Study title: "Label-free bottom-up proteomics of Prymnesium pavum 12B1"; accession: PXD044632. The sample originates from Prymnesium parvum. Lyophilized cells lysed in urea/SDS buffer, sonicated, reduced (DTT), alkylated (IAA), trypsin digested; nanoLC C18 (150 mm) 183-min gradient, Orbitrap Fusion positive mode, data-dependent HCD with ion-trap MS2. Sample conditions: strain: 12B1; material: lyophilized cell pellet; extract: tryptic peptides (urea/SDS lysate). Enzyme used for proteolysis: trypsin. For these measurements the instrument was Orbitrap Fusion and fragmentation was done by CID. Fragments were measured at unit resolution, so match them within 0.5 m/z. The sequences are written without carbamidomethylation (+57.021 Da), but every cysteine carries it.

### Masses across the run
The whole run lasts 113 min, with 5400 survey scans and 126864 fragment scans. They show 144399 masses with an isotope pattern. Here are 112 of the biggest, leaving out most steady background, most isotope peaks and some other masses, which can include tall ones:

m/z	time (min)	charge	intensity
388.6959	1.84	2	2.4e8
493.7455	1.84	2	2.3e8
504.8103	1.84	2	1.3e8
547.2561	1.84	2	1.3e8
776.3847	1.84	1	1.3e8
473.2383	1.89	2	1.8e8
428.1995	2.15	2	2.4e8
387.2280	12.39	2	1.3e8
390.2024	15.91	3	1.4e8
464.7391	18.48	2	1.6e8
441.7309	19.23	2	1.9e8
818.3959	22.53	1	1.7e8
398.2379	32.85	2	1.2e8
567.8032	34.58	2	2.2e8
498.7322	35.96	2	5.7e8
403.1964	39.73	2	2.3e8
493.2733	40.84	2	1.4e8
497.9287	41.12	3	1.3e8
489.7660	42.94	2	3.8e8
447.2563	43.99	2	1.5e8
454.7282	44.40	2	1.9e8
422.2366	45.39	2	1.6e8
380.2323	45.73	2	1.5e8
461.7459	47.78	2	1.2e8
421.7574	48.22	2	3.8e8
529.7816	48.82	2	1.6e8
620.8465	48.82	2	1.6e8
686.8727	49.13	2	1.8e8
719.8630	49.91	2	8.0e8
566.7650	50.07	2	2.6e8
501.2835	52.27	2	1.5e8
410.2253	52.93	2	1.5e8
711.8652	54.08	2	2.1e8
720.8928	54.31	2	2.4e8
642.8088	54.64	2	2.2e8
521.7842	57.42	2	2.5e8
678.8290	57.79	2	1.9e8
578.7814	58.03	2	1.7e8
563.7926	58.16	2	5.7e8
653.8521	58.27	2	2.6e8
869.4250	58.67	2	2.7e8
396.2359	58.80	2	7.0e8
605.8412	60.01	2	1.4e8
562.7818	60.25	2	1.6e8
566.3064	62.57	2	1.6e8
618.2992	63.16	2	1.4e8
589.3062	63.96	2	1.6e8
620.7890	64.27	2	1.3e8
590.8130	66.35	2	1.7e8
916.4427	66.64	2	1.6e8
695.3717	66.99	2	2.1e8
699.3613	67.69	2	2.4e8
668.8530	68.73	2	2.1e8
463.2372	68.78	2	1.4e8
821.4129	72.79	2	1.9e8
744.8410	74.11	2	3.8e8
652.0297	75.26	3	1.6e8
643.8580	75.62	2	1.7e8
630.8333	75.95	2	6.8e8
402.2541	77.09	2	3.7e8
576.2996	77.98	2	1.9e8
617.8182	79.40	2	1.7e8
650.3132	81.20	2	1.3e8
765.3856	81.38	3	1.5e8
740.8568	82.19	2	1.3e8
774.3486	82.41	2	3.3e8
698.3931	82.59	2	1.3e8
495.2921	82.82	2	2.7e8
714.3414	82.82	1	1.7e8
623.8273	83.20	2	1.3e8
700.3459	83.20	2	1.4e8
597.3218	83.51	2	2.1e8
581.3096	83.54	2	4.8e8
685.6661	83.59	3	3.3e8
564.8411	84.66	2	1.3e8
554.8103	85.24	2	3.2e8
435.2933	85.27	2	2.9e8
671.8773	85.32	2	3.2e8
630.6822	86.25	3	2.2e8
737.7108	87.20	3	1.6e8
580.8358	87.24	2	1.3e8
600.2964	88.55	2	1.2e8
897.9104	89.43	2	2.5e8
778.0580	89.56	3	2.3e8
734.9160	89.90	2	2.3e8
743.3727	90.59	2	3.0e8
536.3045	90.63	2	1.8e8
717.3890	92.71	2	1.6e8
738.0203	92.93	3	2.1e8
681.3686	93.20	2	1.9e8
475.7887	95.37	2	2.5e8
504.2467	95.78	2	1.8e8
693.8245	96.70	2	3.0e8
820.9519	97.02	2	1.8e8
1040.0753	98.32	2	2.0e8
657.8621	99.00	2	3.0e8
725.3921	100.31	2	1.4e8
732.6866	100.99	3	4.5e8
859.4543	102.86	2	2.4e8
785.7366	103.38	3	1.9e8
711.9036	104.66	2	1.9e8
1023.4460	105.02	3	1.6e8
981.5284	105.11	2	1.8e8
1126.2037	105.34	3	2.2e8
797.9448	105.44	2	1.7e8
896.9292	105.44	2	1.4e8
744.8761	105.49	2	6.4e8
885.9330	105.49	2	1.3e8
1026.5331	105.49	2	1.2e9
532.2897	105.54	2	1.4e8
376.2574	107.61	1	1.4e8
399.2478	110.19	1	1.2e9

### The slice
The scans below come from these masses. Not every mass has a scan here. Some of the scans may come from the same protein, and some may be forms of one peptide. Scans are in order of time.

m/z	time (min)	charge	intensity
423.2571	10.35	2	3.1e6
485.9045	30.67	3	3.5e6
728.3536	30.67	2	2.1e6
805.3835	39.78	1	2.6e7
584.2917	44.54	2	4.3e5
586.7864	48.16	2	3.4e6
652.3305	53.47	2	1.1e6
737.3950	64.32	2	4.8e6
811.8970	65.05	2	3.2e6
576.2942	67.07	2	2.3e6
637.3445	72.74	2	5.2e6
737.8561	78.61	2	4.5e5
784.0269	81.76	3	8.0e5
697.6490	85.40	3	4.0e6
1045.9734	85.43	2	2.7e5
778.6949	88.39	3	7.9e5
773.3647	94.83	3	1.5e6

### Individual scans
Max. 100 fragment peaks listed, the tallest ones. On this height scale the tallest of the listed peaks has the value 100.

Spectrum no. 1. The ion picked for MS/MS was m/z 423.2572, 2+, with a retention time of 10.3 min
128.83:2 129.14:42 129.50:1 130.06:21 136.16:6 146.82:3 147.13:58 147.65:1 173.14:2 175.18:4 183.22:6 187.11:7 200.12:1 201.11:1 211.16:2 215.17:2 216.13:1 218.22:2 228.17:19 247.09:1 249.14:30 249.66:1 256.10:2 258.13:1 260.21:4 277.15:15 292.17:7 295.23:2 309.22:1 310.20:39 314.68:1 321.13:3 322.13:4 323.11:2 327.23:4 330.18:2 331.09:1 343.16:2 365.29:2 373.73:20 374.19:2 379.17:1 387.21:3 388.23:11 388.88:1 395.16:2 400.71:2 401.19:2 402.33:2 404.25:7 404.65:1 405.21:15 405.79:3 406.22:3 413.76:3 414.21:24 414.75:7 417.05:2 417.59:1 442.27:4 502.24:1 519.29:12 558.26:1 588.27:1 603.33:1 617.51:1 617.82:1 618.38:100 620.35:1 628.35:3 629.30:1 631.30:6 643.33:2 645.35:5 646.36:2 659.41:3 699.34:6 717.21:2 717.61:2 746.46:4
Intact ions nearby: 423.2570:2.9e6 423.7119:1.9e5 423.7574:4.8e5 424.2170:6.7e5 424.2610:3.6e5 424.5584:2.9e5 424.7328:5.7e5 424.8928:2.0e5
Assignment: VKVDSVAK
Confidence: 0.95
From: CCT-beta (AB1Y20_021935, A0AB34JHG8)
Annotated peaks:
147.13,y1
404.25,y4
519.29,y5
260.21,y5(2+)
618.38,y6
746.46,y7
373.73,y7(2+)
228.17,b2
327.23,b3
442.27,b4
628.35,b6
699.34,b7
129.14,y1-H2O
387.21,y4-NH3
414.21,precursor-H2O(2+)
629.30,b6 13C

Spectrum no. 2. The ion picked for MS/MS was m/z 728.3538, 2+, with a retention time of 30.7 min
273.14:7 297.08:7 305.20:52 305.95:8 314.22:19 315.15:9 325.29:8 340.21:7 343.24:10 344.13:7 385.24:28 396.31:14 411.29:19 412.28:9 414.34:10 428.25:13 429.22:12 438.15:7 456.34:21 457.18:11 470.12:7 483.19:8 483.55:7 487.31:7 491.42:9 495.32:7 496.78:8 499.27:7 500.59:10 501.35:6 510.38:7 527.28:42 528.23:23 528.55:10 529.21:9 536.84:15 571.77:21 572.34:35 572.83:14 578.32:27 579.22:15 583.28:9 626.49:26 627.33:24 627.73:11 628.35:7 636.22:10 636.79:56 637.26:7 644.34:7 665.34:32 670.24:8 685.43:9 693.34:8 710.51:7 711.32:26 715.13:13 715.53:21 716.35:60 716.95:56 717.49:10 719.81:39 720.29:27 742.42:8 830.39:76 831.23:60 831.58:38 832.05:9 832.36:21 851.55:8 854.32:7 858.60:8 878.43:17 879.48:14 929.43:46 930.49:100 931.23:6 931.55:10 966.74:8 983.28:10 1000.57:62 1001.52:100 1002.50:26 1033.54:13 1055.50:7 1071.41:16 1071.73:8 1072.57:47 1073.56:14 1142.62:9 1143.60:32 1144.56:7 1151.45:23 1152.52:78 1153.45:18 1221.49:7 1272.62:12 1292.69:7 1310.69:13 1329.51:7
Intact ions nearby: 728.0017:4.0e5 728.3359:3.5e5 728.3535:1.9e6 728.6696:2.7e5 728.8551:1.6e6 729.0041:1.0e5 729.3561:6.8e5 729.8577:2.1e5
Assignment: ALEAAAVDHSADSAK
Confidence: 0.99
From: CCT-beta (AB1Y20_021935, A0AB34JHG8)
Annotated peaks:
305.20,y3
491.42,y5
578.32,y6
830.39,y8
929.43,y9
1000.57,y10
1071.41,y11
1142.62,y12
571.77,y12(2+)
636.79,y13(2+)
314.22,b3
385.24,b4
456.34,b5
527.28,b6
626.49,b7
878.43,b9
1151.45,b12
438.15,b5-H2O
428.25,a5
499.27,a6
719.81,precursor-H2O(2+)

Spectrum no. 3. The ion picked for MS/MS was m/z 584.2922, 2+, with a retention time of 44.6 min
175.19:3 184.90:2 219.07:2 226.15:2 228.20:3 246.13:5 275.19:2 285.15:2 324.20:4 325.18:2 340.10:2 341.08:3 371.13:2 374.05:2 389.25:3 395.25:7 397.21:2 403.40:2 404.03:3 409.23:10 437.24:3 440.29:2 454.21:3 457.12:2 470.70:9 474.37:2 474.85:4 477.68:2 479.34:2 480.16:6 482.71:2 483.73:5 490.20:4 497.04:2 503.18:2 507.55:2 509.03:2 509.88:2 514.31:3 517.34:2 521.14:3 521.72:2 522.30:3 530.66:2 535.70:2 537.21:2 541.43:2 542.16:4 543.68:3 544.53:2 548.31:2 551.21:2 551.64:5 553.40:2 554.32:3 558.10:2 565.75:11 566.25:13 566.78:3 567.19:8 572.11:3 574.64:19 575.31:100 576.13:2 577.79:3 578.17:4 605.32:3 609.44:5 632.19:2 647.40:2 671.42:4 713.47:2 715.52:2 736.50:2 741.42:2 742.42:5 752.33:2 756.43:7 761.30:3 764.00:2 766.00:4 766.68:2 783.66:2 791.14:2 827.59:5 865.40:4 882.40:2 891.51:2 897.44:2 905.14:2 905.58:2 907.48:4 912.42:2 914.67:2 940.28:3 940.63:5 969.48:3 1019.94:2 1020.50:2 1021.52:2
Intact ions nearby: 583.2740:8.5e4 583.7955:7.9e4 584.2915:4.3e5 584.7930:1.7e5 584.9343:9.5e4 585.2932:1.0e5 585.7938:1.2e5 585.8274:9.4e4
Assignment: QVLAM(+15.99)EAYAR
Confidence: 0.99
From: CCT-beta (AB1Y20_021935, A0AB34JHG8)
Annotated peaks:
175.19,y1
246.13,y2
409.23,y3
609.44,y5
756.43,y6
827.59,y7
940.63,y8
470.70,y8(2+)
1021.52,y9-H2O
324.20,b3-NH3
395.25,b4-NH3
541.43,b5-H2O
671.42,b6-NH3
741.42,b7-H2O
742.42,b7-NH3
905.58,b8-NH3
575.31,precursor-H2O(2+)

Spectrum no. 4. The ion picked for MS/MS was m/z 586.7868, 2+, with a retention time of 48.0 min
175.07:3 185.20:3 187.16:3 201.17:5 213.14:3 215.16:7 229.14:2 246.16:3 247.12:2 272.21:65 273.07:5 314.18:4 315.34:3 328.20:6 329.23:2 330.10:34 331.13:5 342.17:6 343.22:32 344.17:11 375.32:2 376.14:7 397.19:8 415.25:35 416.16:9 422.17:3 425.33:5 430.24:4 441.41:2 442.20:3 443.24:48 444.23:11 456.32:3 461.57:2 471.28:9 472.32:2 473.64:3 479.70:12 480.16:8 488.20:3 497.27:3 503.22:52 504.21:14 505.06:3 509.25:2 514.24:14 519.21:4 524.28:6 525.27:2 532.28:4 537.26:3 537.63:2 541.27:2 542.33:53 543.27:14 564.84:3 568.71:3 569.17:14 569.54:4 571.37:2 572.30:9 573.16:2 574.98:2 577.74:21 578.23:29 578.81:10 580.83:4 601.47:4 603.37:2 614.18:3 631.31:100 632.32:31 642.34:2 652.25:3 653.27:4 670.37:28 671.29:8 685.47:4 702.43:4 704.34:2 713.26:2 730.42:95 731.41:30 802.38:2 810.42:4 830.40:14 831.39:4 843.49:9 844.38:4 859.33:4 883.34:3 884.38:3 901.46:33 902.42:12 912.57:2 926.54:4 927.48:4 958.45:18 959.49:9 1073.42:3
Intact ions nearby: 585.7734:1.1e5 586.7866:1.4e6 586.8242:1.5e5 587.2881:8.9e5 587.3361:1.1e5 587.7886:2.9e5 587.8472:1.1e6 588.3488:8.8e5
Assignment: VDDIVQCAPR
Confidence: 0.99
From: CCT-beta (AB1Y20_021935, A0AB34JHG8)
Annotated peaks:
175.07,y1
272.21,y2
343.22,y3
503.22,y4
631.31,y5
730.42,y6
843.49,y7
958.45,y8
479.70,y8(2+)
215.16,b2
330.10,b3
443.24,b4
542.33,b5
670.37,b6
830.40,b7
901.46,b8
524.28,b5-H2O
883.34,b8-H2O
884.38,b8-NH3
187.16,a2
415.25,a4
577.74,precursor-H2O(2+)
444.23,b4 13C
504.21,y4 13C
525.27,b5-H2O 13C
543.27,b5 13C
632.32,y5 13C
671.29,b6 13C
731.41,y6 13C
831.39,b7 13C
844.38,y7 13C
902.42,b8 13C
959.49,y8 13C

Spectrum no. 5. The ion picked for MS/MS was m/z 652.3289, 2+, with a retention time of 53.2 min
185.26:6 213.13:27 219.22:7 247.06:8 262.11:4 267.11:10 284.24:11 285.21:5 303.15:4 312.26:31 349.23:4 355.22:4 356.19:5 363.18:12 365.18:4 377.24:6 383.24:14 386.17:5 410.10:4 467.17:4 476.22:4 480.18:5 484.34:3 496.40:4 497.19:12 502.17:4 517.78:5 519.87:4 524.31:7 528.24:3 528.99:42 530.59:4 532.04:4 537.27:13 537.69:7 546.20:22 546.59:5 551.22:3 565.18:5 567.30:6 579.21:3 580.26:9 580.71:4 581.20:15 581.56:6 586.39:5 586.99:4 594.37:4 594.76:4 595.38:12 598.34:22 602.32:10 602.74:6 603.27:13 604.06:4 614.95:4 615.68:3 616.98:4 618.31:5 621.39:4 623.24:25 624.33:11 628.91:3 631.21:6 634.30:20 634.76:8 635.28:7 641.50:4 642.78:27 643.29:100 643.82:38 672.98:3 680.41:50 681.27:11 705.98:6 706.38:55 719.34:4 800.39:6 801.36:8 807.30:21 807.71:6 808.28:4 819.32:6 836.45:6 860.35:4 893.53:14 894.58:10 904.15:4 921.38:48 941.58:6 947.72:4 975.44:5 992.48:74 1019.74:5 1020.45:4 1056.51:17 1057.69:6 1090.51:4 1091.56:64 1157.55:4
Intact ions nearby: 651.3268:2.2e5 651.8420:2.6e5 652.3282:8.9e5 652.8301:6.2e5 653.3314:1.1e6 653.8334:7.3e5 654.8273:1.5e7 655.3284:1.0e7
Assignment: VLVANTPMDTDK
Confidence: 0.99
From: CCT-beta (AB1Y20_021935, A0AB34JHG8)
Annotated peaks:
262.11,y2
363.18,y3
706.38,y6
807.30,y7
921.38,y8
992.48,y9
1091.56,y10
546.20,y10(2+)
603.27,y11(2+)
213.13,b2
312.26,b3
383.24,b4
497.19,b5
598.34,b6
941.58,b9
1157.55,b11
975.44,y9-NH3
537.27,y10-H2O(2+)
365.18,b4-H2O
480.18,b5-NH3
580.26,b6-H2O
284.24,a3
355.22,a4
643.29,precursor-H2O(2+)

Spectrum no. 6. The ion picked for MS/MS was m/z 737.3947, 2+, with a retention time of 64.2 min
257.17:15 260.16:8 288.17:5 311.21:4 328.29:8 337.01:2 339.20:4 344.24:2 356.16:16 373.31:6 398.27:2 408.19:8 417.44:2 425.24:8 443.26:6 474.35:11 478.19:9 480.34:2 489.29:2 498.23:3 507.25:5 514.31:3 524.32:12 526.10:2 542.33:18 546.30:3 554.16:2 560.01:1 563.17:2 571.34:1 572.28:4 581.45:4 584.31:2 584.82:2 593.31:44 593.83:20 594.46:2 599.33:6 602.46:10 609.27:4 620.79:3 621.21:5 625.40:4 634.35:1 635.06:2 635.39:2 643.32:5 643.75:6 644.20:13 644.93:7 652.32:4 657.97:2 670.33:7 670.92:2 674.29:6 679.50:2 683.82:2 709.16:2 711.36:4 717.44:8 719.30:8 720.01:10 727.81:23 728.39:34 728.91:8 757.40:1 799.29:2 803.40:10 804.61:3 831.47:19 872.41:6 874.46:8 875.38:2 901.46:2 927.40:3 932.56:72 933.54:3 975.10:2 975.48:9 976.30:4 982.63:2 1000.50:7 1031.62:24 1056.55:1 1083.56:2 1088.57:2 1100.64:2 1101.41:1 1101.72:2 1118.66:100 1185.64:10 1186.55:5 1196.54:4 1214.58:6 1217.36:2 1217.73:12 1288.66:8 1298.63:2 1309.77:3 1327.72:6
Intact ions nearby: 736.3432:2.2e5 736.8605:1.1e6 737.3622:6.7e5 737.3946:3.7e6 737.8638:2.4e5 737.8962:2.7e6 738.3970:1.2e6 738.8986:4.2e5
Assignment: GQAVSVTNDGATILK
Confidence: 0.99
From: CCT-beta (AB1Y20_021935, A0AB34JHG8)
Annotated peaks:
260.16,y2
373.31,y3
474.35,y4
602.46,y6
717.44,y7
831.47,y8
932.56,y9
1031.62,y10
1118.66,y11
1217.73,y12
1288.66,y13
644.93,y13(2+)
257.17,b3
356.16,b4
443.26,b5
542.33,b6
643.32,b7
757.40,b8
872.41,b9
1000.50,b11
1214.58,b13
1327.72,b14
1100.64,y11-H2O
339.20,b4-NH3
425.24,b5-H2O
524.32,b6-H2O
625.40,b7-H2O
1083.56,b12-H2O
1196.54,b13-H2O
1309.77,b14-H2O
328.29,a4
514.31,a6
728.39,precursor-H2O(2+)
933.54,y9 13C

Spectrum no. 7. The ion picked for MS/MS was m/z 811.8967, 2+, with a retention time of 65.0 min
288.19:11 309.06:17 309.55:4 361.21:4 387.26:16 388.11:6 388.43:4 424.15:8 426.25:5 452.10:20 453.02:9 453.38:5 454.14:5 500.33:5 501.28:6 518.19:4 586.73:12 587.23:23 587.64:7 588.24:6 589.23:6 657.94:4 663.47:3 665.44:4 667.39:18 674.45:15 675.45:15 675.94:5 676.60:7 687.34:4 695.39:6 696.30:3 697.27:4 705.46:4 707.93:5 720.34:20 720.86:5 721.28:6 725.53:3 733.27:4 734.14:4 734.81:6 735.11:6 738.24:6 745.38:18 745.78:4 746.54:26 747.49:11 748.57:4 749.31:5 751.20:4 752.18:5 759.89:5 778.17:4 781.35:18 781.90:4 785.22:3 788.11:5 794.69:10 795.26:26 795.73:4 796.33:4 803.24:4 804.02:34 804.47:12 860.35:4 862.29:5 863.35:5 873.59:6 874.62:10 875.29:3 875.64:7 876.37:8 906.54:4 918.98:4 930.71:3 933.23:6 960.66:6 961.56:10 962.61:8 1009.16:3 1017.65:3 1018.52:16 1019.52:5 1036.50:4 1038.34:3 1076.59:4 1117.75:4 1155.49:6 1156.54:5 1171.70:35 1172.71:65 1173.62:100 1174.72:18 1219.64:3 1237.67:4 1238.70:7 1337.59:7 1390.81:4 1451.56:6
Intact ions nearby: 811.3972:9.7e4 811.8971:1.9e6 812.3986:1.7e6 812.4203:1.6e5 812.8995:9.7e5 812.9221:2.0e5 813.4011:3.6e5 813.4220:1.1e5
Assignment: FSGCPNSQASSIVIR
Confidence: 0.99
From: CCT-beta (AB1Y20_021935, A0AB34JHG8)
Annotated peaks:
288.19,y2
387.26,y3
500.33,y4
587.23,y5
674.45,y6
745.38,y7
873.59,y8
1171.70,y11
452.10,b4
1036.50,b10
733.27,b7-NH3
860.35,b8-H2O
1018.52,b10-H2O
424.15,a4

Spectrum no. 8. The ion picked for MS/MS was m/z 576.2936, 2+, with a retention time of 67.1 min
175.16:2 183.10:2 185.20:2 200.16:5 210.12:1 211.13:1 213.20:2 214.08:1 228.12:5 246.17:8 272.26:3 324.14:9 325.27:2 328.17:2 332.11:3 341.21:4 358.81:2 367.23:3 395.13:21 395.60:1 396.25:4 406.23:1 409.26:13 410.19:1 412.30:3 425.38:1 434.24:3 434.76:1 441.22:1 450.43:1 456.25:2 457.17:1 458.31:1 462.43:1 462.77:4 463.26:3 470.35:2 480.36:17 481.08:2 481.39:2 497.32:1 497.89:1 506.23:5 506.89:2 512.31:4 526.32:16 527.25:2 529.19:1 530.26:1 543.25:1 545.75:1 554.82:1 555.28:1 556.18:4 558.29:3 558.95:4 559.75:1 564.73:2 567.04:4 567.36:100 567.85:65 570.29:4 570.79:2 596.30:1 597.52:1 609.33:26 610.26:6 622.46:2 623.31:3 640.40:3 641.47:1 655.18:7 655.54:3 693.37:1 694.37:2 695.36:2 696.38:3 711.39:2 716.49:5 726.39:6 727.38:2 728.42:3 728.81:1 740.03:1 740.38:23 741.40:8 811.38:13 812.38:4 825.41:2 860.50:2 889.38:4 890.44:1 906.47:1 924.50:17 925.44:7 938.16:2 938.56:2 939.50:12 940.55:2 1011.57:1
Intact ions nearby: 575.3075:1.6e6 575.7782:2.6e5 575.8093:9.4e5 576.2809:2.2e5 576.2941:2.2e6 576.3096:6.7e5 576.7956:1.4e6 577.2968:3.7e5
Relative to scan 3, this peptide measures about 16.00 Da lighter. Shared peaks include that scan's y2, y3 and y5. Shifted by that mass, divided by the ion's charge: that scan's y6 to 740.38, y7 to 811.38, y8 to 924.50, y8(2+) to 462.77.
Assignment: QVLAMEAYAR
Confidence: 0.99
From: CCT-beta (AB1Y20_021935, A0AB34JHG8)
Annotated peaks:
246.17,y2
409.26,y3
480.36,y4
609.33,y5
740.38,y6
811.38,y7
924.50,y8
462.77,y8(2+)
512.31,y9(2+)
228.12,b2
341.21,b3
412.30,b4
463.26,y4-NH3
324.14,b3-NH3
395.13,b4-NH3
526.32,b5-NH3
726.39,b7-NH3
889.38,b8-NH3
200.16,a2
567.36,precursor-H2O(2+)
410.19,y3 13C
527.25,b5-NH3 13C
610.26,y5 13C
727.38,b7-NH3 13C
741.40,y6 13C
812.38,y7 13C
890.44,b8-NH3 13C
925.44,y8 13C

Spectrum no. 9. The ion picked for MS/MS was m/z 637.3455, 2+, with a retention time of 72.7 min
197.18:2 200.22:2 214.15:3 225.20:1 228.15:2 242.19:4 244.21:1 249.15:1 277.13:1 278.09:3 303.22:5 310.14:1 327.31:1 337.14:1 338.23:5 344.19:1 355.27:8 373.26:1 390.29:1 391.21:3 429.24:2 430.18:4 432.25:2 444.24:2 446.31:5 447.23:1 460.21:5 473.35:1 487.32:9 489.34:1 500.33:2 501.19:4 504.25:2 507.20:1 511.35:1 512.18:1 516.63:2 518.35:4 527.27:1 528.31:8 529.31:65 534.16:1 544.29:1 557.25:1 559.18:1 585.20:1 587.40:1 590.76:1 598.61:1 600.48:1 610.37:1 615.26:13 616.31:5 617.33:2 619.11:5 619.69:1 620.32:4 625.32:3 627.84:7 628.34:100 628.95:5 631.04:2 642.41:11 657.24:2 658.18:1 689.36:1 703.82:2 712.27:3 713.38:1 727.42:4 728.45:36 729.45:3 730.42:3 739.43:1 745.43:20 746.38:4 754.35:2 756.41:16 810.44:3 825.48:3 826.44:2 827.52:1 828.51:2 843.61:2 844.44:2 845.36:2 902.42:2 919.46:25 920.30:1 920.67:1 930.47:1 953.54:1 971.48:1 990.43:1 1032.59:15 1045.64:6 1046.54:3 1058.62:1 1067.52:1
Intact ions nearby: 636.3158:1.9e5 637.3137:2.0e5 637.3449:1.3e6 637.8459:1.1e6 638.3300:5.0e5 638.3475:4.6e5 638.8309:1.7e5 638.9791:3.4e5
Assignment: QLIYNLPEQR
Confidence: 0.99
From: CCT-beta (AB1Y20_021935, A0AB34JHG8)
Annotated peaks:
303.22,y2
529.31,y4
642.41,y5
756.41,y6
919.46,y7
1032.59,y8
242.19,b2
355.27,b3
518.35,b4
745.43,b6
625.32,y5-NH3
338.23,b3-NH3
500.33,b4-H2O
615.26,b5-NH3
727.42,b6-H2O
728.45,b6-NH3
825.48,b7-NH3
214.15,a2
628.34,precursor-H2O(2+)
616.31,b5-NH3 13C
729.45,b6-NH3 13C
746.38,b6 13C
826.44,b7-NH3 13C
920.30,y7 13C

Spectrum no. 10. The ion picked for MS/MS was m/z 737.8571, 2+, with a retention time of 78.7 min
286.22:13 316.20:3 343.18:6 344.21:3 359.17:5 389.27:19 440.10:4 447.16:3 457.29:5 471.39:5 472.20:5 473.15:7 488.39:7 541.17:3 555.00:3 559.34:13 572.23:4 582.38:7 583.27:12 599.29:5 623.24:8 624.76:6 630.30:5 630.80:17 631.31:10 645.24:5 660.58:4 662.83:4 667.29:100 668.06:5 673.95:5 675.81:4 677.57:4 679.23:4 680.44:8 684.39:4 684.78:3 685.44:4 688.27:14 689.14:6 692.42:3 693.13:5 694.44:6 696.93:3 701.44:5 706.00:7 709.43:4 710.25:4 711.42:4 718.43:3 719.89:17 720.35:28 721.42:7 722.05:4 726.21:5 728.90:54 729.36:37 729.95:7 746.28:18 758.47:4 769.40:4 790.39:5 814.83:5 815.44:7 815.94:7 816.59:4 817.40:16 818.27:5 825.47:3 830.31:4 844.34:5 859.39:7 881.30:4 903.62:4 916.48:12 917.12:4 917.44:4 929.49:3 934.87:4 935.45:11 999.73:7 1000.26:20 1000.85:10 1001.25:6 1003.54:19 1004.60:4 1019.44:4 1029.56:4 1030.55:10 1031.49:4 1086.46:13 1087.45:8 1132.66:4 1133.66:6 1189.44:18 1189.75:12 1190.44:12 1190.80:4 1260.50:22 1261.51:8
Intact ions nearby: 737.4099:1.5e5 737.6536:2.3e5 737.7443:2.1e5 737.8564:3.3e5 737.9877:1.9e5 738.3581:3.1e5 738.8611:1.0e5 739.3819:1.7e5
Assignment: VWGEGEEEAVTLR
Confidence: 0.99
From: UBA domain-containing protein (AB1Y20_000112, A0AB34K7I9)
Annotated peaks:
389.27,y3
488.39,y4
559.34,y5
688.27,y6
817.40,y7
1003.54,y9
1132.66,y10
1189.44,y11
286.22,b2
343.18,b3
472.20,b4
916.48,b8
1086.46,b10
929.49,y8-NH3
769.40,b7-H2O
728.90,precursor-H2O(2+)
689.14,y6 13C
818.27,y7 13C
1004.60,y9 13C
1087.45,b10 13C

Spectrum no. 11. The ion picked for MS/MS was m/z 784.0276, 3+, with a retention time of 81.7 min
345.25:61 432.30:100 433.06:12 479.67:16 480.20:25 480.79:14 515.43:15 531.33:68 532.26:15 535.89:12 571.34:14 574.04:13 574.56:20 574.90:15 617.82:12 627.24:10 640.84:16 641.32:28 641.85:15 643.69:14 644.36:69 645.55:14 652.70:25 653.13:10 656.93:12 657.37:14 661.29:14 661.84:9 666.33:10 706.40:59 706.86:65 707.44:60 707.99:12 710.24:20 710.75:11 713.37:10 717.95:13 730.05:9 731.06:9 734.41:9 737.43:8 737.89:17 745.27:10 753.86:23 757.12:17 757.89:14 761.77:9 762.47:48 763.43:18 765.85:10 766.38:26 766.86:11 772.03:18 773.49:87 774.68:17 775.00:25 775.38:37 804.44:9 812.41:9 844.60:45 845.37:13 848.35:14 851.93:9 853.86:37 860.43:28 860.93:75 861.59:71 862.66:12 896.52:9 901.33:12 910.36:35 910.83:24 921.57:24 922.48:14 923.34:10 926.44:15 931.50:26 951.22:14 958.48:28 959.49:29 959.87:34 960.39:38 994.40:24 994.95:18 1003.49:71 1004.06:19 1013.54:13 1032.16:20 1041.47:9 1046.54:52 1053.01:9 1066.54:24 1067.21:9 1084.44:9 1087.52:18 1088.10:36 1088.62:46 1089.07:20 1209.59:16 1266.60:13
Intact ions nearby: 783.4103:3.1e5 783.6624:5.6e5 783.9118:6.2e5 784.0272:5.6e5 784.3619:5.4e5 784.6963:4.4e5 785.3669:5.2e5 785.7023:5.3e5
Assignment: AM(+15.99)PM(+15.99)HIADNAGYDSAELVSGLR
Confidence: 0.99
From: CCT-beta (AB1Y20_021935, A0AB34JHG8)
Annotated peaks:
345.25,y3
432.30,y4
531.33,y5
644.36,y6
773.49,y7
844.60,y8
931.50,y9
1046.54,y10
1209.59,y11
1266.60,y12
713.37,b6
1084.44,b10
571.34,b11(2+)
652.70,b12(2+)
710.24,b13(2+)
753.86,b14(2+)
853.86,b16(2+)
910.36,b17(2+)
960.39,b18(2+)
1003.49,b19(2+)
1032.16,b20(2+)
1088.62,b21(2+)
766.38,b7-H2O
1066.54,y20(2+) or b10-H2O
532.26,y5 13C
645.55,y6 13C
774.68,y7 13C

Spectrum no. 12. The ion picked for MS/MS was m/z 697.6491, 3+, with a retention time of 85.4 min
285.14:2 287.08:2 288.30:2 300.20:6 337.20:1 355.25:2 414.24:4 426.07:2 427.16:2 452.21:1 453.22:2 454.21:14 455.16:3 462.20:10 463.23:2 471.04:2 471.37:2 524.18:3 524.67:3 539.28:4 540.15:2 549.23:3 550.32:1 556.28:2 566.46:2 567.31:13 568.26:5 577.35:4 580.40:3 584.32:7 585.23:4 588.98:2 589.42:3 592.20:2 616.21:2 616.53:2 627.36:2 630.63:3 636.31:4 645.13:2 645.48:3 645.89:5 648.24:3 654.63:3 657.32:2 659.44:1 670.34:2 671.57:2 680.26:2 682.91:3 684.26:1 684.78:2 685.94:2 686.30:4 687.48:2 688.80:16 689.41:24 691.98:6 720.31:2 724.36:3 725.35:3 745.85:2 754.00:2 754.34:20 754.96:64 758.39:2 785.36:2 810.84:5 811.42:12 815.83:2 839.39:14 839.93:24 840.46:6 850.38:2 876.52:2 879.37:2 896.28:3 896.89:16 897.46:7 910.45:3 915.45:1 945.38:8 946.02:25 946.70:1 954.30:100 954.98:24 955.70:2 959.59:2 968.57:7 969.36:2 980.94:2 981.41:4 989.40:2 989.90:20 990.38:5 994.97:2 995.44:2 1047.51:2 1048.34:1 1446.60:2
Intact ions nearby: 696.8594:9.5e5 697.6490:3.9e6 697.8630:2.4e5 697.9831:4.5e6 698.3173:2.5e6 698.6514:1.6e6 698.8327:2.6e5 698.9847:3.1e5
Assignment: LADNGIMSIEHADFDGTER
Confidence: 0.99
From: CCT-beta (AB1Y20_021935, A0AB34JHG8)
Annotated peaks:
462.20,y4
577.35,y5
724.36,y6
839.39,y7
910.45,y8
524.18,y9(2+)
645.48,y11(2+)
688.80,y12(2+)
754.34,y13(2+)
810.84,y14(2+)
896.89,y16(2+)
954.30,y17(2+)
989.90,y18(2+)
300.20,b3
414.24,b4
471.04,b5
584.32,b6
454.21,b5-NH3
567.31,b6-NH3
785.36,b8-NH3
897.46,b9-H2O
455.16,b5-NH3 13C
463.23,y4 13C
568.26,b6-NH3 13C

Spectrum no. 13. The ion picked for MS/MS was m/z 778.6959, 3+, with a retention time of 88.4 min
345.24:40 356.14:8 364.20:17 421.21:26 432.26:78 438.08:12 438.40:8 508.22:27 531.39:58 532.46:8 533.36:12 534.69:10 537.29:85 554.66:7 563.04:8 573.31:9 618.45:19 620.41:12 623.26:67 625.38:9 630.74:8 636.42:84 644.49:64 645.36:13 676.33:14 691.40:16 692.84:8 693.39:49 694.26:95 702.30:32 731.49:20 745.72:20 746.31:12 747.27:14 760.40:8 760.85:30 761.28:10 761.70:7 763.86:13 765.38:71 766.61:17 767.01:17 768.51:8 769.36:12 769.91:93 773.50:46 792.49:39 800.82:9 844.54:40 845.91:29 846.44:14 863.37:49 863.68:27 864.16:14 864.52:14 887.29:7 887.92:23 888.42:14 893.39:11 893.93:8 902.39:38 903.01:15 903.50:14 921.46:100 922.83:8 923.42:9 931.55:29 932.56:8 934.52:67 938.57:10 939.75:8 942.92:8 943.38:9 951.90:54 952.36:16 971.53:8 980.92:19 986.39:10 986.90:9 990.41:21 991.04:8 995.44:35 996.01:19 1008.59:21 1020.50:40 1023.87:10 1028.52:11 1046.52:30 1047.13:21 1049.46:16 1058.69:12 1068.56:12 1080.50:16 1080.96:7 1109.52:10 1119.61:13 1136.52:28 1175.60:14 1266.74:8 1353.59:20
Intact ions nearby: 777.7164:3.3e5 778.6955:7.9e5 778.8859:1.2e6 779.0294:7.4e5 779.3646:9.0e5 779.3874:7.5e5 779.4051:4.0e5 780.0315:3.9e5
Against scan 11, the neutral mass is about 16.00 Da lighter. The peaks in common include that scan's y4, y5, y6, y7, y8, y9, y10 and y12. Moved by the same mass, divided by the ion's charge: that scan's b10 to 1068.56, b13(2+) to 702.30, b16(2+) to 845.91, b17(2+) to 902.39, b18(2+) to 951.90.
Assignment: AM(+15.99)PMHIADNAGYDSAELVSGLR
Confidence: 0.55
Other candidates: AMPM(+15.99)HIADNAGYDSAELVSGLR 0.40
These differ only in where the modification sits.
From: CCT-beta (AB1Y20_021935, A0AB34JHG8)
Annotated peaks, assuming the first:
345.24,y3
432.26,y4
531.39,y5
644.49,y6
773.50,y7
844.54,y8
931.55,y9
1046.52,y10
1266.74,y12
1058.69,y20(2+)
1068.56,b10
702.30,b13(2+)
845.91,b16(2+)
902.39,b17(2+)
951.90,b18(2+)
995.44,b19(2+)
1080.50,b21(2+)
693.39,b13-H2O(2+)
532.46,y5 13C
645.36,y6 13C
932.56,y9 13C

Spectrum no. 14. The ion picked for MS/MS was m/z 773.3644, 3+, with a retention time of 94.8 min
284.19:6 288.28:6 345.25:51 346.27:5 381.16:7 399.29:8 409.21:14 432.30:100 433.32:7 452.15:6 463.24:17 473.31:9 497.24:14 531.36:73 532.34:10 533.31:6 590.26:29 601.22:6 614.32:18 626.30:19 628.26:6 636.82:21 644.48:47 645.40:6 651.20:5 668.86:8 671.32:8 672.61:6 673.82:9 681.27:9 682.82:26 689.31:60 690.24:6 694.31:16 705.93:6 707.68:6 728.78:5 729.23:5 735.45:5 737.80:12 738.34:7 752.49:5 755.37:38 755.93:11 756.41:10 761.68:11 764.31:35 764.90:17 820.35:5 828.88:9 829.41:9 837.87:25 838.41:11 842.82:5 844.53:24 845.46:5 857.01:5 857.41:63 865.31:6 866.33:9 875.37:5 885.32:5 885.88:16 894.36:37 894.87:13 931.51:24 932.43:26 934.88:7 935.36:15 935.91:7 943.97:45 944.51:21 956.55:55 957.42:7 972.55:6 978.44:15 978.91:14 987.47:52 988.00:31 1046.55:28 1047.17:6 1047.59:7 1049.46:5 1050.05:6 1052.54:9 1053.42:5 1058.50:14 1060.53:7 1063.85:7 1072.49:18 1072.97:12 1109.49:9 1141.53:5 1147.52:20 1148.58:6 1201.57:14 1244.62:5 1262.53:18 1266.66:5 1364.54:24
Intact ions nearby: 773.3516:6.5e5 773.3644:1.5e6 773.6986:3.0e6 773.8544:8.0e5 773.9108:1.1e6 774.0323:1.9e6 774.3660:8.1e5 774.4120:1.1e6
Against scan 11, this peptide measures about 31.99 Da lighter. Shared peaks include scan 11's y3, y4, y5, y6, y8, y9, y10 and y12. Shifted by that mass, divided by the ion's charge: scan 11's b6 to 681.27, b10 to 1052.54, b12(2+) to 636.82, b13(2+) to 694.31, b14(2+) to 737.80.
Assignment: AMPMHIADNAGYDSAELVSGLR
Confidence: 0.99
From: CCT-beta (AB1Y20_021935, A0AB34JHG8)
Annotated peaks:
288.28,y2
345.25,y3
432.30,y4
531.36,y5
644.48,y6
844.53,y8
931.51,y9
1046.55,y10
1266.66,y12
673.82,y19(3+)
1058.50,y20(2+)
681.27,b6
752.49,b7
1052.54,b10
1109.49,b11
636.82,b12(2+)
694.31,b13(2+)
737.80,b14(2+)
837.87,b16(2+)
894.36,b17(2+)
943.97,b18(2+)
987.47,b19(2+)
1072.49,b21(2+)
764.31,b15-H2O(2+)
828.88,b16-H2O(2+)
978.44,b19-H2O(2+)
885.88,b17-NH3(2+) or b17-H2O(2+)
433.32,y4 13C
532.34,y5 13C
645.40,y6 13C
845.46,y8 13C
1053.42,b10 13C

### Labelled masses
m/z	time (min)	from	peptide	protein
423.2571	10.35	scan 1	VKVDSVAK	CCT-beta (A0AB34JHG8)
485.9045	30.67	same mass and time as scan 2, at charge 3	ALEAAAVDHSADSAK	CCT-beta (A0AB34JHG8)
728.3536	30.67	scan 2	ALEAAAVDHSADSAK	CCT-beta (A0AB34JHG8)
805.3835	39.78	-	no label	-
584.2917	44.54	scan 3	QVLAM(+15.99)EAYAR	CCT-beta (A0AB34JHG8)
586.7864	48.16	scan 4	VDDIVQCAPR	CCT-beta (A0AB34JHG8)
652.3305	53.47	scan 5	VLVANTPMDTDK	CCT-beta (A0AB34JHG8)
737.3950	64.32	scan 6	GQAVSVTNDGATILK	CCT-beta (A0AB34JHG8)
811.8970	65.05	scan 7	FSGCPNSQASSIVIR	CCT-beta (A0AB34JHG8)
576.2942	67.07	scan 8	QVLAMEAYAR	CCT-beta (A0AB34JHG8)
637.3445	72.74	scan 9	QLIYNLPEQR	CCT-beta (A0AB34JHG8)
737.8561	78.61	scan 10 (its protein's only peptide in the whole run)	VWGEGEEEAVTLR	UBA domain-containing protein (A0AB34K7I9) (rests on one peptide)
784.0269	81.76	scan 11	AM(+15.99)PM(+15.99)HIADNAGYDSAELVSGLR	CCT-beta (A0AB34JHG8)
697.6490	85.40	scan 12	LADNGIMSIEHADFDGTER	CCT-beta (A0AB34JHG8)
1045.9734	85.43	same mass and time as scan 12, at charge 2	LADNGIMSIEHADFDGTER	CCT-beta (A0AB34JHG8)
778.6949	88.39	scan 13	AM(+15.99)PMHIADNAGYDSAELVSGLR (site uncertain)	CCT-beta (A0AB34JHG8)
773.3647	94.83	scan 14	AMPMHIADNAGYDSAELVSGLR	CCT-beta (A0AB34JHG8)

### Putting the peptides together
- Scans 1, 2, 3, 4, 5, 6, 7, 8, 9, 11, 12, 13 and 14: 10 peptides of CCT-beta (AB1Y20_021935, A0AB34JHG8). These scans cover residues 58-72, 140-154, 238-249, 257-264, 295-323, 363-377, 433-442, 446-467 and 518-527 of its 532 residues.